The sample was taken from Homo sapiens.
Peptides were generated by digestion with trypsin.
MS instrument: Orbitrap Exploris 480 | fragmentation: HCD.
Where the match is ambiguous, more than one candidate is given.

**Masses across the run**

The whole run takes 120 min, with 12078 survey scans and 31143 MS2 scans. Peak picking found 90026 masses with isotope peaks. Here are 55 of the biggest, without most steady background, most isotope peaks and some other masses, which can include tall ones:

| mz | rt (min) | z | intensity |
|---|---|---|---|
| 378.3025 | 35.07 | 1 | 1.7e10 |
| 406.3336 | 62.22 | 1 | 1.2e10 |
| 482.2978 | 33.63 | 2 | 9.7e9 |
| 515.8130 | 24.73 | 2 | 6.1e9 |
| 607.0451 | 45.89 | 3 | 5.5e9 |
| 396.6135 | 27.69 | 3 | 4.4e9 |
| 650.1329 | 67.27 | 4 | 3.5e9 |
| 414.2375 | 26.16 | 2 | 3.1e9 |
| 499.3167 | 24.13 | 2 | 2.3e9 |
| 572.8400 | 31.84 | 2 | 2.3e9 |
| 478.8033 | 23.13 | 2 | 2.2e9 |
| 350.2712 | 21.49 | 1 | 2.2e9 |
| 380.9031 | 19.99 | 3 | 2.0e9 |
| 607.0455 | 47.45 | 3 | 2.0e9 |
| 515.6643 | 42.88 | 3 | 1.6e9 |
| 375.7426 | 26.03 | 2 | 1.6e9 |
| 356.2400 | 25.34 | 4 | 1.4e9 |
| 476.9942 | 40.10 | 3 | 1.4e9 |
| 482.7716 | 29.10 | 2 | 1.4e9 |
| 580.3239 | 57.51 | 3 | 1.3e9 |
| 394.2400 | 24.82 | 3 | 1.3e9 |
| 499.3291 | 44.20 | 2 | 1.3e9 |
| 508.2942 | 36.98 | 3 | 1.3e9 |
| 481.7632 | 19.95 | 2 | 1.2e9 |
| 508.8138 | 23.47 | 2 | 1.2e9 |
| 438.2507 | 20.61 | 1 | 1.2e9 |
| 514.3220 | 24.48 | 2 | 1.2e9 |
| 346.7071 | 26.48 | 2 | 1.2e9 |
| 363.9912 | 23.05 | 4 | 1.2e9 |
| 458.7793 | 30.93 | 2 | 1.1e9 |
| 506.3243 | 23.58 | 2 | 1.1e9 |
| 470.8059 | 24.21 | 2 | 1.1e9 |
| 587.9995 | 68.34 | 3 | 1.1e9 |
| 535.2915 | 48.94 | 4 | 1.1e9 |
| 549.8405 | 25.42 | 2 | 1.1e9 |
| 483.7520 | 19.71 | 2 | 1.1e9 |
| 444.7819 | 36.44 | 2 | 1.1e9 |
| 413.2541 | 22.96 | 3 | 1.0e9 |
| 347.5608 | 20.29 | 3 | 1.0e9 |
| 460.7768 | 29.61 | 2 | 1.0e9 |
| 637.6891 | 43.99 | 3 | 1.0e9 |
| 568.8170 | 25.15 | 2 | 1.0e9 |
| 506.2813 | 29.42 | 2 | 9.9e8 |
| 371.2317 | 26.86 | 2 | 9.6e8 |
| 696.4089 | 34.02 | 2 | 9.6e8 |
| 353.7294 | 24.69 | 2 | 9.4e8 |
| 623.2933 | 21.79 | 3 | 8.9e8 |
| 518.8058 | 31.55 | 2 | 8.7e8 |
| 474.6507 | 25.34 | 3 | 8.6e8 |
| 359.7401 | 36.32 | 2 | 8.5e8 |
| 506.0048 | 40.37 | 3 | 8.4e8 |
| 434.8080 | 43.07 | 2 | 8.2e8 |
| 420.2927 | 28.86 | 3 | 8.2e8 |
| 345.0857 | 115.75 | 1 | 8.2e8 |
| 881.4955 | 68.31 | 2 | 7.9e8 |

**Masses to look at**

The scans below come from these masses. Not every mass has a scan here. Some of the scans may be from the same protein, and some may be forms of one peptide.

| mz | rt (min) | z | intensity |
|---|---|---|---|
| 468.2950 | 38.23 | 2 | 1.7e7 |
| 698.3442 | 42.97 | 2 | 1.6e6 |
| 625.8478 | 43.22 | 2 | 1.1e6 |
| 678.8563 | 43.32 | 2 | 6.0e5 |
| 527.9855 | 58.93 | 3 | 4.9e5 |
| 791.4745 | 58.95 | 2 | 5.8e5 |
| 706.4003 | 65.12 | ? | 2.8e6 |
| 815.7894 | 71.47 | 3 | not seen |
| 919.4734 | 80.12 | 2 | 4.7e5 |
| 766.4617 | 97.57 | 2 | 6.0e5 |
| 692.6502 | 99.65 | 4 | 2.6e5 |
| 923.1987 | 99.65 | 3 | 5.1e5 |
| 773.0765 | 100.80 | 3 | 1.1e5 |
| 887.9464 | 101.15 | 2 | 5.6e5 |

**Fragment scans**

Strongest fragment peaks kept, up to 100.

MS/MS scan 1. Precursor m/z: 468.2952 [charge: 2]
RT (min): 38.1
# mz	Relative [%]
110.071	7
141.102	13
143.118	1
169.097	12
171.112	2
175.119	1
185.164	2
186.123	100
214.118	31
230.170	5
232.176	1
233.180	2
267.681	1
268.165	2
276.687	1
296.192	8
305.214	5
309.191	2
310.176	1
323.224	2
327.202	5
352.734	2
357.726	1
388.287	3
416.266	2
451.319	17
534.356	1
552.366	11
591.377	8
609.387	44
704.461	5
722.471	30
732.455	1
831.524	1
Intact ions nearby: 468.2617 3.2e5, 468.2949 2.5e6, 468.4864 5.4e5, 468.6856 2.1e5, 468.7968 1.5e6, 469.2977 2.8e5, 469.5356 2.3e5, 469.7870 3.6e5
Proposed sequence: AAALGTK[+304.2071]
Probability: 95%
Other possibilities: nothing close
Peak labels: int. LG-CO = 143.118, int. LG = 171.112, a3 = 186.123, b3 = 214.118, tag ion = 305.214, b4-H2O = 309.191, b4 = 327.202, y4-H2O^2+ = 352.734, y1 = 451.319, y2-H2O = 534.356, y2 = 552.366, y3-H2O = 591.377, y3 = 609.387, y4-H2O = 704.461, y4 = 722.471

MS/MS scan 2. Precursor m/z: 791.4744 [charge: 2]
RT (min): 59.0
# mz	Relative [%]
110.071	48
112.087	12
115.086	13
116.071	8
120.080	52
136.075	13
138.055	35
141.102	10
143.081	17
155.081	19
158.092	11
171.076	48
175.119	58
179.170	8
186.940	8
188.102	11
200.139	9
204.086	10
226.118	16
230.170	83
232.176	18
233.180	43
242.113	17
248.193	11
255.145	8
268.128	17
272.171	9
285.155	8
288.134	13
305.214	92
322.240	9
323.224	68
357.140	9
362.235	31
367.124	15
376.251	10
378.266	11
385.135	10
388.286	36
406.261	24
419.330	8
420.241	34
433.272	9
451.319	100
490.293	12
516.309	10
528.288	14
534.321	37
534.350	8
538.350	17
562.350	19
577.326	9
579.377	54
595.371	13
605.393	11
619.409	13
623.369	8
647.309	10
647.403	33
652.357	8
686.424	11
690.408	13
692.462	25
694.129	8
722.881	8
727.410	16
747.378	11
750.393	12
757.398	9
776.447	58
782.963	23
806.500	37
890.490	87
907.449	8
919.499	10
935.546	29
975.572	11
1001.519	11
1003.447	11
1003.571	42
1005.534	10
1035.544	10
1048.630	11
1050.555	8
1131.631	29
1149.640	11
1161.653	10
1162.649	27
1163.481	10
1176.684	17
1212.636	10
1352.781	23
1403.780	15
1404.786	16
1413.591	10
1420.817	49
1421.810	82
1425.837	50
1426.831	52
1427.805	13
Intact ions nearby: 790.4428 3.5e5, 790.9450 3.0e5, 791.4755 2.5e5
Proposed sequence: [+304.2071]-TQLENIQK[+304.2071]
Probability: 99%
Other possibilities: nothing close
Peak labels: tag ion = 305.214, a1 = 378.266, b1 = 406.261, y1 = 451.319, b2-H2O = 516.309, b2 = 534.321, y2-NH3 = 562.350, y2 = 579.377, a3 = 619.409, b3 = 647.403, y3 = 692.462, b4 = 776.447, prec-NH3^2+ = 782.963, y4 = 806.500, b5 = 890.490, y5 = 935.546, a6 = 975.572, b6 = 1003.571, y6 = 1048.630, b7 = 1131.631, y7 = 1176.684

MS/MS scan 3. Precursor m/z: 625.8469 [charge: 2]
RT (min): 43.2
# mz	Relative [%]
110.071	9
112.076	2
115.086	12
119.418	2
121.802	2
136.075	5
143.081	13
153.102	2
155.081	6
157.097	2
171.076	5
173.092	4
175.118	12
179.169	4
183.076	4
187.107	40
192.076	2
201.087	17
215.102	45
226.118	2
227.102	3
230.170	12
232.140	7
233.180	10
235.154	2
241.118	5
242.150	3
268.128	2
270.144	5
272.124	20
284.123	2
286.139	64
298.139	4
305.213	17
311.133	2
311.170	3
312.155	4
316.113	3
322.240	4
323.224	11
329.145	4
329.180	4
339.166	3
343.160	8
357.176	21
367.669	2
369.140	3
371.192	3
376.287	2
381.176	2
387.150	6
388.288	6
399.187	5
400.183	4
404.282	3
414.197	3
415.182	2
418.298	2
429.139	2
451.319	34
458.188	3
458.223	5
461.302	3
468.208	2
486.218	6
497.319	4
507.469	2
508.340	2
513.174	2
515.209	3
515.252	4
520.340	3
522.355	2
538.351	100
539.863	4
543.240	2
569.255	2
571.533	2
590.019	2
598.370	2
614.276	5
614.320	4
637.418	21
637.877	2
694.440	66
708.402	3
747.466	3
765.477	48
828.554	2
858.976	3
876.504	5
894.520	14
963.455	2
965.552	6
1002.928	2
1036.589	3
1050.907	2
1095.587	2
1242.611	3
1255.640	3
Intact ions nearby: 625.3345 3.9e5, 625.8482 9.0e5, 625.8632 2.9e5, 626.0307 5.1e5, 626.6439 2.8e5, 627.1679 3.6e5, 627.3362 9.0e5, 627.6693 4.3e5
Proposed sequence: DVAAEAGVSK[+304.2071]
Probability: 99%
Other possibilities: nothing close
Peak labels: int. AA-CO = 115.086, int. AA = 143.081, int. GV = 157.097, int. AE-CO = 173.092, int. AE-H2O = 183.076, a2 = 187.107, int. AE = 201.087, b2 = 215.102, int. VAA = 242.150, b3-H2O = 268.128, int. AAE = 272.124, b3 = 286.139, tag ion = 305.213, int. AEAG = 329.145, a4 = 329.180, b4-H2O = 339.166, int. AAEA = 343.160, b4 = 357.176, int. VAAE = 371.192, y1 = 451.319, a5 = 458.223, b5-H2O = 468.208, b5 = 486.218, y2-H2O = 520.340, y2 = 538.351, b7 = 614.276, y3 = 637.418, y4 = 694.440, y5-H2O = 747.466, y5 = 765.477, y6-H2O = 876.504, y6 = 894.520, y7 = 965.552, y8 = 1036.589

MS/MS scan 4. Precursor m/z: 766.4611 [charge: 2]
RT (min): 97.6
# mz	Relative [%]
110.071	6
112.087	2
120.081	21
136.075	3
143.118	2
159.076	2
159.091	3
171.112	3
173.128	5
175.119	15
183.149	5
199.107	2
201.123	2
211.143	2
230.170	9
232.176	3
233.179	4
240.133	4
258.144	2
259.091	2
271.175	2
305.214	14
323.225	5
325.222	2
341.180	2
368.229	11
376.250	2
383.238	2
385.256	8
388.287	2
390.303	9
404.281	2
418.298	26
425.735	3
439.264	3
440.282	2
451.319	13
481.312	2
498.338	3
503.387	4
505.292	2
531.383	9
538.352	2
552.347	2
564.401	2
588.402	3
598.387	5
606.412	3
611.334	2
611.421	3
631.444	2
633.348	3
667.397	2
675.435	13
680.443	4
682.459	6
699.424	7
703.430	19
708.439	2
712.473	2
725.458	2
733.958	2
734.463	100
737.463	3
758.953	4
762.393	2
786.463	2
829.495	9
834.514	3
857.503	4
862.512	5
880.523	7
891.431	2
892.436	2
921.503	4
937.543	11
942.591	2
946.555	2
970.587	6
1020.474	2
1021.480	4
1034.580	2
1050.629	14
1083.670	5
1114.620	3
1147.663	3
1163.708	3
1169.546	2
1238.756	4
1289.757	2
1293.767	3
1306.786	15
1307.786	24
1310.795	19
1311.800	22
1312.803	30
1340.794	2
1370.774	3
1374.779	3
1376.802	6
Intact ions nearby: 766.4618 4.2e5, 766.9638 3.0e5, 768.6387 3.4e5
Proposed sequence: [+304.2071]-LIGN[+0.9840]M[+15.9949]ALLPIR
Probability: 99%
Other possibilities: nothing close
Peak labels: imm(R-NH3) = 112.087, y1 = 175.119, y2-NH3 = 271.175, tag ion = 305.214, y3-NH3 = 368.229, y3 = 385.256, a1 = 390.303, b1 = 418.298, y4-NH3 = 481.312, y4 = 498.338, a2 = 503.387, b2 = 531.383, b3 = 588.402, y5 = 611.421, a4 = 675.435, y6 = 682.459, b4 = 703.430, prec-CH4SO^2+ = 734.463, b5-CH4SO = 786.463, y7 = 829.495, b6-CH4SO = 857.503, y8-CH4SO = 880.523, b6 = 921.503, y9-CH4SO = 937.543, b7-CH4SO = 970.587, b7 = 1034.580, y10-CH4SO = 1050.629, b8-CH4SO = 1083.670, y10 = 1114.620, b8 = 1147.663, b10-NH3 = 1340.794

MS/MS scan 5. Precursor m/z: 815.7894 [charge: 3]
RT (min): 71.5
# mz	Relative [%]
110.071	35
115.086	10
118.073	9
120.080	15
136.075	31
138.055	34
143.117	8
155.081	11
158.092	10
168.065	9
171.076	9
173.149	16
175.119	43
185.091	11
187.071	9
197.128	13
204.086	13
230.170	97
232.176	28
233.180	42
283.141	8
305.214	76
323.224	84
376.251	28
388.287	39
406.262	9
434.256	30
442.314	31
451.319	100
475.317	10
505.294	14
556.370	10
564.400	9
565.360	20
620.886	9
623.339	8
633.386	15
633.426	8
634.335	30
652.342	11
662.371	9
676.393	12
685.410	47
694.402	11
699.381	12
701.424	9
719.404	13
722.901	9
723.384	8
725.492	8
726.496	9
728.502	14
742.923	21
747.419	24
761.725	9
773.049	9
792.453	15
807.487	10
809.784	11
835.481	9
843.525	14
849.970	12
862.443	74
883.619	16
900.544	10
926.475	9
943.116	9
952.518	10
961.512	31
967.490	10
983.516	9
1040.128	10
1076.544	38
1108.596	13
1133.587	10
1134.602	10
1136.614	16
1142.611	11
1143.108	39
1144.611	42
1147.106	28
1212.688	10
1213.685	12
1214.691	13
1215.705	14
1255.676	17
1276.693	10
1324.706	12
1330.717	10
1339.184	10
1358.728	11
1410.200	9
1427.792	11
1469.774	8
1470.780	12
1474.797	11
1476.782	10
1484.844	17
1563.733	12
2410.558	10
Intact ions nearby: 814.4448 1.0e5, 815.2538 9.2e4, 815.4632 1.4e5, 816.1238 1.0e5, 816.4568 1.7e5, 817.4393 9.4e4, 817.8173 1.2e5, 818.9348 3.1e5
Proposed sequence: [+304.2071]-EAELDVN[+0.9840]EELDK[+304.2071]K[+304.2071]
Probability: 99%
Other possibilities: nothing close
Peak labels: tag ion = 305.214, a1 = 406.262, b1 = 434.256, y2^2+ = 442.314, y1 = 451.319, b2 = 505.294, y4^2+ = 556.370, y5^2+ = 620.886, b3 = 634.335, y6^2+ = 685.410, y7^2+ = 742.923, b4 = 747.419, y8^2+ = 792.453, prec-H2O^3+ = 809.784, y9^2+ = 849.970, b5 = 862.443, y2 = 883.619, b6 = 961.512, b7 = 1076.544, y7 = 1484.844

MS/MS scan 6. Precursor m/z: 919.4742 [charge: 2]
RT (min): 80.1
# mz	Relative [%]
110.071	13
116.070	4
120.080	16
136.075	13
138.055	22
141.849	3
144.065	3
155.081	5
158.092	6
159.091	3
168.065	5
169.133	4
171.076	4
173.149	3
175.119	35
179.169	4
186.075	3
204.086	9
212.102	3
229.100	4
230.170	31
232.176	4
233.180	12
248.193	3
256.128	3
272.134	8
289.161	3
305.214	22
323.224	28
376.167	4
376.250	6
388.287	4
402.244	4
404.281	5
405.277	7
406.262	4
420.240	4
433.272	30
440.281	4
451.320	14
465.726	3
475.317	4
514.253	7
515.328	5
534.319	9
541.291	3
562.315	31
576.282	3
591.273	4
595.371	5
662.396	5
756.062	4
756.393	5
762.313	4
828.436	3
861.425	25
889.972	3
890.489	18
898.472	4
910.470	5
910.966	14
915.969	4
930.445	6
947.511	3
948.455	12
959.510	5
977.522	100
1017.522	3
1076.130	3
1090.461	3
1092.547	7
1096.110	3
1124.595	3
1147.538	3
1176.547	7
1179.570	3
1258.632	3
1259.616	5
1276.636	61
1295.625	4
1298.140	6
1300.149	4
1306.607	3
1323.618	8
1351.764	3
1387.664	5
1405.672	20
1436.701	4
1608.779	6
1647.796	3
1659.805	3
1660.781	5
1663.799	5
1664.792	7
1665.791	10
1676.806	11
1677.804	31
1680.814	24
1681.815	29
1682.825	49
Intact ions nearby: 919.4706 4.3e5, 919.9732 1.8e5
Proposed sequence: [+304.2071]-QEPSDSPMFIINR
Probability: 99%
Other possibilities: nothing close
Peak labels: imm(F) = 120.080, y1-NH3 = 158.092, y1 = 175.119, int. PM = 229.100, y2-NH3 = 272.134, y2 = 289.161, tag ion = 305.214, int. PMF = 376.167, y3 = 402.244, a1 = 405.277, b1 = 433.272, y4 = 515.328, a2 = 534.319, b2 = 562.315, y5 = 662.396, b5 = 861.425, y7 = 890.489, prec-H2O^2+ = 910.470, prec-NH3^2+ = 910.966, b6-H2O = 930.445, b6 = 948.455, y8-H2O = 959.510, y8 = 977.522, y9 = 1092.547, b8 = 1176.547, y10 = 1179.570, y11-H2O = 1258.632, y11-NH3 = 1259.616, y11 = 1276.636, a9 = 1295.625, b9 = 1323.618, y12-H2O = 1387.664, y12 = 1405.672, b10 = 1436.701

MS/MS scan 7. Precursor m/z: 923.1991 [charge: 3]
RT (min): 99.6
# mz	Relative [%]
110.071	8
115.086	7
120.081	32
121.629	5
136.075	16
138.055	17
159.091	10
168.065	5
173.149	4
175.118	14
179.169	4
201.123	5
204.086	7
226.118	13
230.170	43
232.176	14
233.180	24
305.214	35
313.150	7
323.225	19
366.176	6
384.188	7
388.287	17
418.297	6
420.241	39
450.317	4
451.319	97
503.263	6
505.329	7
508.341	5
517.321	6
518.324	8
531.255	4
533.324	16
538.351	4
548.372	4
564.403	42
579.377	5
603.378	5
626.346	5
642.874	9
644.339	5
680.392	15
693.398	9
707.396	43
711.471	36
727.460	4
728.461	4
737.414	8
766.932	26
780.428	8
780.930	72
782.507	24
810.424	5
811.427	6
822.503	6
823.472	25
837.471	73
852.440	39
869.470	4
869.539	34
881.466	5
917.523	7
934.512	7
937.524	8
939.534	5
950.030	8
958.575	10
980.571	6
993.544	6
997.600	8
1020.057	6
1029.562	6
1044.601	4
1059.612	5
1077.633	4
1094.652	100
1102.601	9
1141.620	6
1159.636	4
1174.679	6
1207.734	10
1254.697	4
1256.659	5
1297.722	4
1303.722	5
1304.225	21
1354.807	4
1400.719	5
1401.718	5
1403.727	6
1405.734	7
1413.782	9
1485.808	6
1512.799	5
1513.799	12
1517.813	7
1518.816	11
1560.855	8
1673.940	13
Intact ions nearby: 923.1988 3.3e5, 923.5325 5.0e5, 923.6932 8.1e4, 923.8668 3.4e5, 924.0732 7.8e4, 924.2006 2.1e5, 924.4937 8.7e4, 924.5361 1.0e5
Proposed sequence: [+304.2071]-DLFGDK[+304.2071]EFLPQSAFLK[+304.2071]
Probability: 99%
Other possibilities: nothing close
Peak labels: imm(F) = 120.081, int. PQ = 226.118, tag ion = 305.214, int. PQS = 313.150, int. PQSA = 384.188, b1 = 420.241, y1 = 451.319, a2 = 505.329, int. PQSAF = 531.255, b2 = 533.324, y2 = 564.403, b6^2+ = 642.874, int. PQSAFL = 644.339, b3 = 680.392, b7^2+ = 707.396, y3 = 711.471, b4 = 737.414, b8^2+ = 780.930, y4 = 782.507, int. K[+304.2071]EFL = 822.503, b9^2+ = 837.471, b5 = 852.440, y5 = 869.539, prec-NH3^3+ = 917.523, b11^2+ = 950.030, y11^2+ = 958.575, y6-NH3 = 980.571, b12^2+ = 993.544, y6 = 997.600, b13-H2O^2+ = 1020.057, y13^2+ = 1044.601, y7-NH3 = 1077.633, y7 = 1094.652, b14^2+ = 1102.601, y15^2+ = 1174.679, y8 = 1207.734, y9 = 1354.807, b7 = 1413.782, b8 = 1560.855, b9 = 1673.940

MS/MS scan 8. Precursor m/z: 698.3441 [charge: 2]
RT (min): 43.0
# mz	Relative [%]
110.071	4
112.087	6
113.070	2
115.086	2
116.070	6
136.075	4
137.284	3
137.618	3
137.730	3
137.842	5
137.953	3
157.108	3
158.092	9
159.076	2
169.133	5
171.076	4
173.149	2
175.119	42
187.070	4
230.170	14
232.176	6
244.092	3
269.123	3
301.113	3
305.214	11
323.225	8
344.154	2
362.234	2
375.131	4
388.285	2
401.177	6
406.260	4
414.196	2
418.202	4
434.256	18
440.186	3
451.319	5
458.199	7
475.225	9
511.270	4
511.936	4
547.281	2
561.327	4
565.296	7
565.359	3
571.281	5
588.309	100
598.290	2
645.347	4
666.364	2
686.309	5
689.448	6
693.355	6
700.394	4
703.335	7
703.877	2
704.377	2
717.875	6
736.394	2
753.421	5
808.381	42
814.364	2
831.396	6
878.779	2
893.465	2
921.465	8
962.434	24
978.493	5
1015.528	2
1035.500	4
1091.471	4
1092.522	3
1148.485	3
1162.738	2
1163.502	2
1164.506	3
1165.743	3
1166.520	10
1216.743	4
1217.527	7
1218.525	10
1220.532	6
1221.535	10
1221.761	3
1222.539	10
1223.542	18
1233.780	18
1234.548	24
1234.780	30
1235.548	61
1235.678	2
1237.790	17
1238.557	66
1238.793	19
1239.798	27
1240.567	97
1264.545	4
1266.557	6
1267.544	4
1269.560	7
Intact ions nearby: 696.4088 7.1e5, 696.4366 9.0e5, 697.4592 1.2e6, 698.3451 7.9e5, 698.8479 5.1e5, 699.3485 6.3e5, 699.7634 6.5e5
Proposed sequence: [+304.2071]-EMQDLGGGER
Probability: 99%
Other possibilities: nothing close
Peak labels: imm(R-NH3) = 112.087, y1-H2O = 157.108, y1-NH3 = 158.092, y1 = 175.119, int. GGE = 244.092, int. GGGE = 301.113, tag ion = 305.214, y3-NH3 = 344.154, int. MQD = 375.131, y4-NH3 = 401.177, a1 = 406.260, int. QDLG = 414.196, y4 = 418.202, b1 = 434.256, y5-NH3 = 458.199, y5 = 475.225, b2-H2O = 547.281, b2 = 565.296, y6-NH3 = 571.281, y6 = 588.309, y7-NH3 = 686.309, b3 = 693.355, y7 = 703.335, b4 = 808.381, y8-NH3 = 814.364, y8 = 831.396, a5 = 893.465, b5 = 921.465, y9 = 962.434, b6 = 978.493, b7 = 1035.500, b8 = 1092.522

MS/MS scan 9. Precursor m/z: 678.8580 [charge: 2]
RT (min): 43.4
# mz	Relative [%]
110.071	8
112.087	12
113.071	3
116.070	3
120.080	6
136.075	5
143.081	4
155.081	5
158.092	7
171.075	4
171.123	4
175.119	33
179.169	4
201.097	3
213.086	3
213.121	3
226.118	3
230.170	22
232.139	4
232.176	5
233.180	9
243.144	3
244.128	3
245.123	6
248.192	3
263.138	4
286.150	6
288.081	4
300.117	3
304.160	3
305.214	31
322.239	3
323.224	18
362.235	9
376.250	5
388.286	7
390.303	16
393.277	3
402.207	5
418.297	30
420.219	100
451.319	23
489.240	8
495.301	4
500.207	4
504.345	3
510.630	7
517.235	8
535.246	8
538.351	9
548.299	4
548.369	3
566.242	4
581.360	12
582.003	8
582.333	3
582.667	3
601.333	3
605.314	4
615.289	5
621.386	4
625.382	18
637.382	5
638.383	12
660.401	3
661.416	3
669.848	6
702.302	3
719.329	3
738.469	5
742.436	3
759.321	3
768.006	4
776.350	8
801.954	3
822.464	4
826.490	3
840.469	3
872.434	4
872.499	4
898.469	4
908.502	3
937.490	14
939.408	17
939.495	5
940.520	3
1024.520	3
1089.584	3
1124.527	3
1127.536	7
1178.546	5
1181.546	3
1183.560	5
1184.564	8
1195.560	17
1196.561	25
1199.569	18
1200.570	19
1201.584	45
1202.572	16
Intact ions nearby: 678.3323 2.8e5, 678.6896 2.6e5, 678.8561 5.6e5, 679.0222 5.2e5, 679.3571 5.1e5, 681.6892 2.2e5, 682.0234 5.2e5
Proposed sequence: [+304.2071]-IYGPSDSASR
Probability: 99%
Other possibilities: nothing close
Peak labels: imm(R-NH3) = 112.087, imm(Y) = 136.075, y1-NH3 = 158.092, y1 = 175.119, y2-NH3 = 245.123, int. PSD = 300.117, tag ion = 305.214, a1 = 390.303, y4-H2O = 402.207, b1 = 418.297, y4 = 420.219, y5-H2O = 517.235, y5 = 535.246, b2 = 581.360, b3 = 638.383, prec-H2O^2+ = 669.848, y7-NH3 = 702.302, y7 = 719.329, y8-NH3 = 759.321, y8 = 776.350, b5 = 822.464, b6 = 937.490, y9 = 939.408, b7 = 1024.520

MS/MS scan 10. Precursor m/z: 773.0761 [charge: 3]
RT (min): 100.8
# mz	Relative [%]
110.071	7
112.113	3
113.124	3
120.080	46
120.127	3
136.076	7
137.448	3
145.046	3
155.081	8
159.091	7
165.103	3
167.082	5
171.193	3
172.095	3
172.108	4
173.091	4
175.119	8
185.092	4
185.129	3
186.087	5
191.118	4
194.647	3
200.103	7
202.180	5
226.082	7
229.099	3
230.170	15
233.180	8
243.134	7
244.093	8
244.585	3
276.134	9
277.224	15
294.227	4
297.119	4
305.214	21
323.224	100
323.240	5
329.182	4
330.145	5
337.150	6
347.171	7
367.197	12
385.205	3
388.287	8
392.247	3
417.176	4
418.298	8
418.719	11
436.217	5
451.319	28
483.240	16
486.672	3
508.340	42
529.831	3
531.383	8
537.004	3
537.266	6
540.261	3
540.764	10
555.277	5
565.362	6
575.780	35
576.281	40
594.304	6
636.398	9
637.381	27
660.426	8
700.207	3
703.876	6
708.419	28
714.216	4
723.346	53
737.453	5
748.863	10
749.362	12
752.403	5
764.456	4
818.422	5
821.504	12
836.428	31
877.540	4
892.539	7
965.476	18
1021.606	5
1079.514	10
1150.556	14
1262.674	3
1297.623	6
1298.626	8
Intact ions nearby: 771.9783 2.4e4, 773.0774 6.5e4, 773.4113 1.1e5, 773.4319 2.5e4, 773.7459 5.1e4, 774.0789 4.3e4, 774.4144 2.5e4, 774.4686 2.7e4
Proposed sequence: [+304.2071]-SSDEIENAFQALAEGK[+304.2071]
Probability: 99%
Other possibilities: nothing close
Peak labels: imm(F) = 120.080, tag ion = 305.214, int. AFQ = 347.171, int. ALAE = 385.205, b1 = 392.247, y1 = 451.319, y2 = 508.340, b3 = 594.304, y3 = 637.381, y4 = 708.419, b4 = 723.346, b5-H2O = 818.422, y5 = 821.504, b5 = 836.428, y6 = 892.539, b6 = 965.476, b7 = 1079.514, b8 = 1150.556, b9 = 1297.623, b9 iso1 = 1298.626

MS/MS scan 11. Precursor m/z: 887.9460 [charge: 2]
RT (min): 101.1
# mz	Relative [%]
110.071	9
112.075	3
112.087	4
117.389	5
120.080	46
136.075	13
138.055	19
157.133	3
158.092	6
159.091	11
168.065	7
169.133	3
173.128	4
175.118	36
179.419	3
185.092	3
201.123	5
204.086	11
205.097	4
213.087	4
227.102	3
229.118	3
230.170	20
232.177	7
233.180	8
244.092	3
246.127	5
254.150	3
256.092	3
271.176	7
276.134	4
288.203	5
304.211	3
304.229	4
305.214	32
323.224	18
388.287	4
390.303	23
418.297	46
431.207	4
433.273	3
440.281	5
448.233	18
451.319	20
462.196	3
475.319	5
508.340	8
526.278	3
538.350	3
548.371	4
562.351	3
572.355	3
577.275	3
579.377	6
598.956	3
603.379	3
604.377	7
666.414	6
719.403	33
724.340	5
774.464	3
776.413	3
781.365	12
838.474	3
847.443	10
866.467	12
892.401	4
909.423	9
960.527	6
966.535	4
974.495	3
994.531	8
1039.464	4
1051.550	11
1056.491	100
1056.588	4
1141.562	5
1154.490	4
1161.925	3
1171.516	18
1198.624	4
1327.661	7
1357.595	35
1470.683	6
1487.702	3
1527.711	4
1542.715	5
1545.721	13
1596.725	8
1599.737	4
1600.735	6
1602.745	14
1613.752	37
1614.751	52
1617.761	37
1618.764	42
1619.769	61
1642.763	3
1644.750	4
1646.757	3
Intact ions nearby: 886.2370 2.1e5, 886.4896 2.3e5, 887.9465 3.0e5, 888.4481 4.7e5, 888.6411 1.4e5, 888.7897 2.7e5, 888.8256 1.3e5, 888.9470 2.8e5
Proposed sequence: [+304.2071]-LWDFQGFEC[+57.0215]IR
Probability: 99%
Other possibilities: nothing close
Peak labels: imm(R-NH3) = 112.087, imm(F) = 120.080, y1-NH3 = 158.092, imm(W) = 159.091, y1 = 175.118, int. GF = 205.097, y2-NH3 = 271.176, int. FQ = 276.134, y2 = 288.203, tag ion = 305.214, a1 = 390.303, b1 = 418.297, y3-NH3 = 431.207, y3 = 448.233, int. QGFE = 462.196, y4 = 577.275, b2 = 604.377, b3 = 719.403, y5 = 724.340, y6 = 781.365, a4 = 838.474, b4 = 866.467, y7-NH3 = 892.401, y7 = 909.423, a5 = 966.535, b5 = 994.531, y8-NH3 = 1039.464, b6 = 1051.550, y8 = 1056.491, y9-NH3 = 1154.490, y9 = 1171.516, b7 = 1198.624, b8 = 1327.661, y10 = 1357.595, b9 = 1487.702

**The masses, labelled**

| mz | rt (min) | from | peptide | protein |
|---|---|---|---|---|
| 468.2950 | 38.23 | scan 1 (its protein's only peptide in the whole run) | AAALGTK[+304.2071] | RFC1 (rests on one peptide) |
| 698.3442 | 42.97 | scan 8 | [+304.2071]-EMQDLGGGER | DSG1, a contaminant |
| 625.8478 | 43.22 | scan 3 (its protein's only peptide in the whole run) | DVAAEAGVSK[+304.2071] | CRTAC1 (rests on one peptide) |
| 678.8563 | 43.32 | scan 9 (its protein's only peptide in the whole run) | [+304.2071]-IYGPSDSASR | PLXDC2 (rests on one peptide) |
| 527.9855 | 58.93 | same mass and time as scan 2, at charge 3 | [+304.2071]-TQLENIQK[+304.2071] | SPTA1 |
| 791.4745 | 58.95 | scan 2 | [+304.2071]-TQLENIQK[+304.2071] | SPTA1 |
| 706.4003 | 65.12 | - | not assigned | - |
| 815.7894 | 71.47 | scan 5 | [+304.2071]-EAELDVN[+0.9840]EELDK[+304.2071]K[+304.2071] | PAFAH1B1 |
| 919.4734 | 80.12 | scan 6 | [+304.2071]-QEPSDSPMFIINR | DSG1, a contaminant |
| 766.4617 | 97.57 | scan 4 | [+304.2071]-LIGN[+0.9840]M[+15.9949]ALLPIR | ARPC3 |
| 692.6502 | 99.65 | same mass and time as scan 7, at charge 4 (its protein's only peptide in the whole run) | [+304.2071]-DLFGDK[+304.2071]EFLPQSAFLK[+304.2071] | LIPA (rests on one peptide) |
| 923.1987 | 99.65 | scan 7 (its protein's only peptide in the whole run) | [+304.2071]-DLFGDK[+304.2071]EFLPQSAFLK[+304.2071] | LIPA (rests on one peptide) |
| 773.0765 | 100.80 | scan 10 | [+304.2071]-SSDEIENAFQALAEGK[+304.2071] | SPTA1 |
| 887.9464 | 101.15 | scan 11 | [+304.2071]-LWDFQGFEC[+57.0215]IR | PAFAH1B1 |

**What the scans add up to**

- Scans 2 and 10: 2 peptides of Spectrin alpha chain, erythrocytic 1 (SPTA1, P02549). These scans cover residues 635-642 and 2353-2368 of its 2419 residues.
- Scans 5 and 11: 2 peptides of Platelet-activating factor acetylhydrolase IB subunit beta (PAFAH1B1, P43034). These scans cover residues 34-46 and 176-186 of its 410 residues.
- Scans 6 and 8: 2 peptides of Desmoglein-1 (DSG1, Q02413), a common contaminant. These scans cover residues 201-213 and 641-650 of its 1049 residues.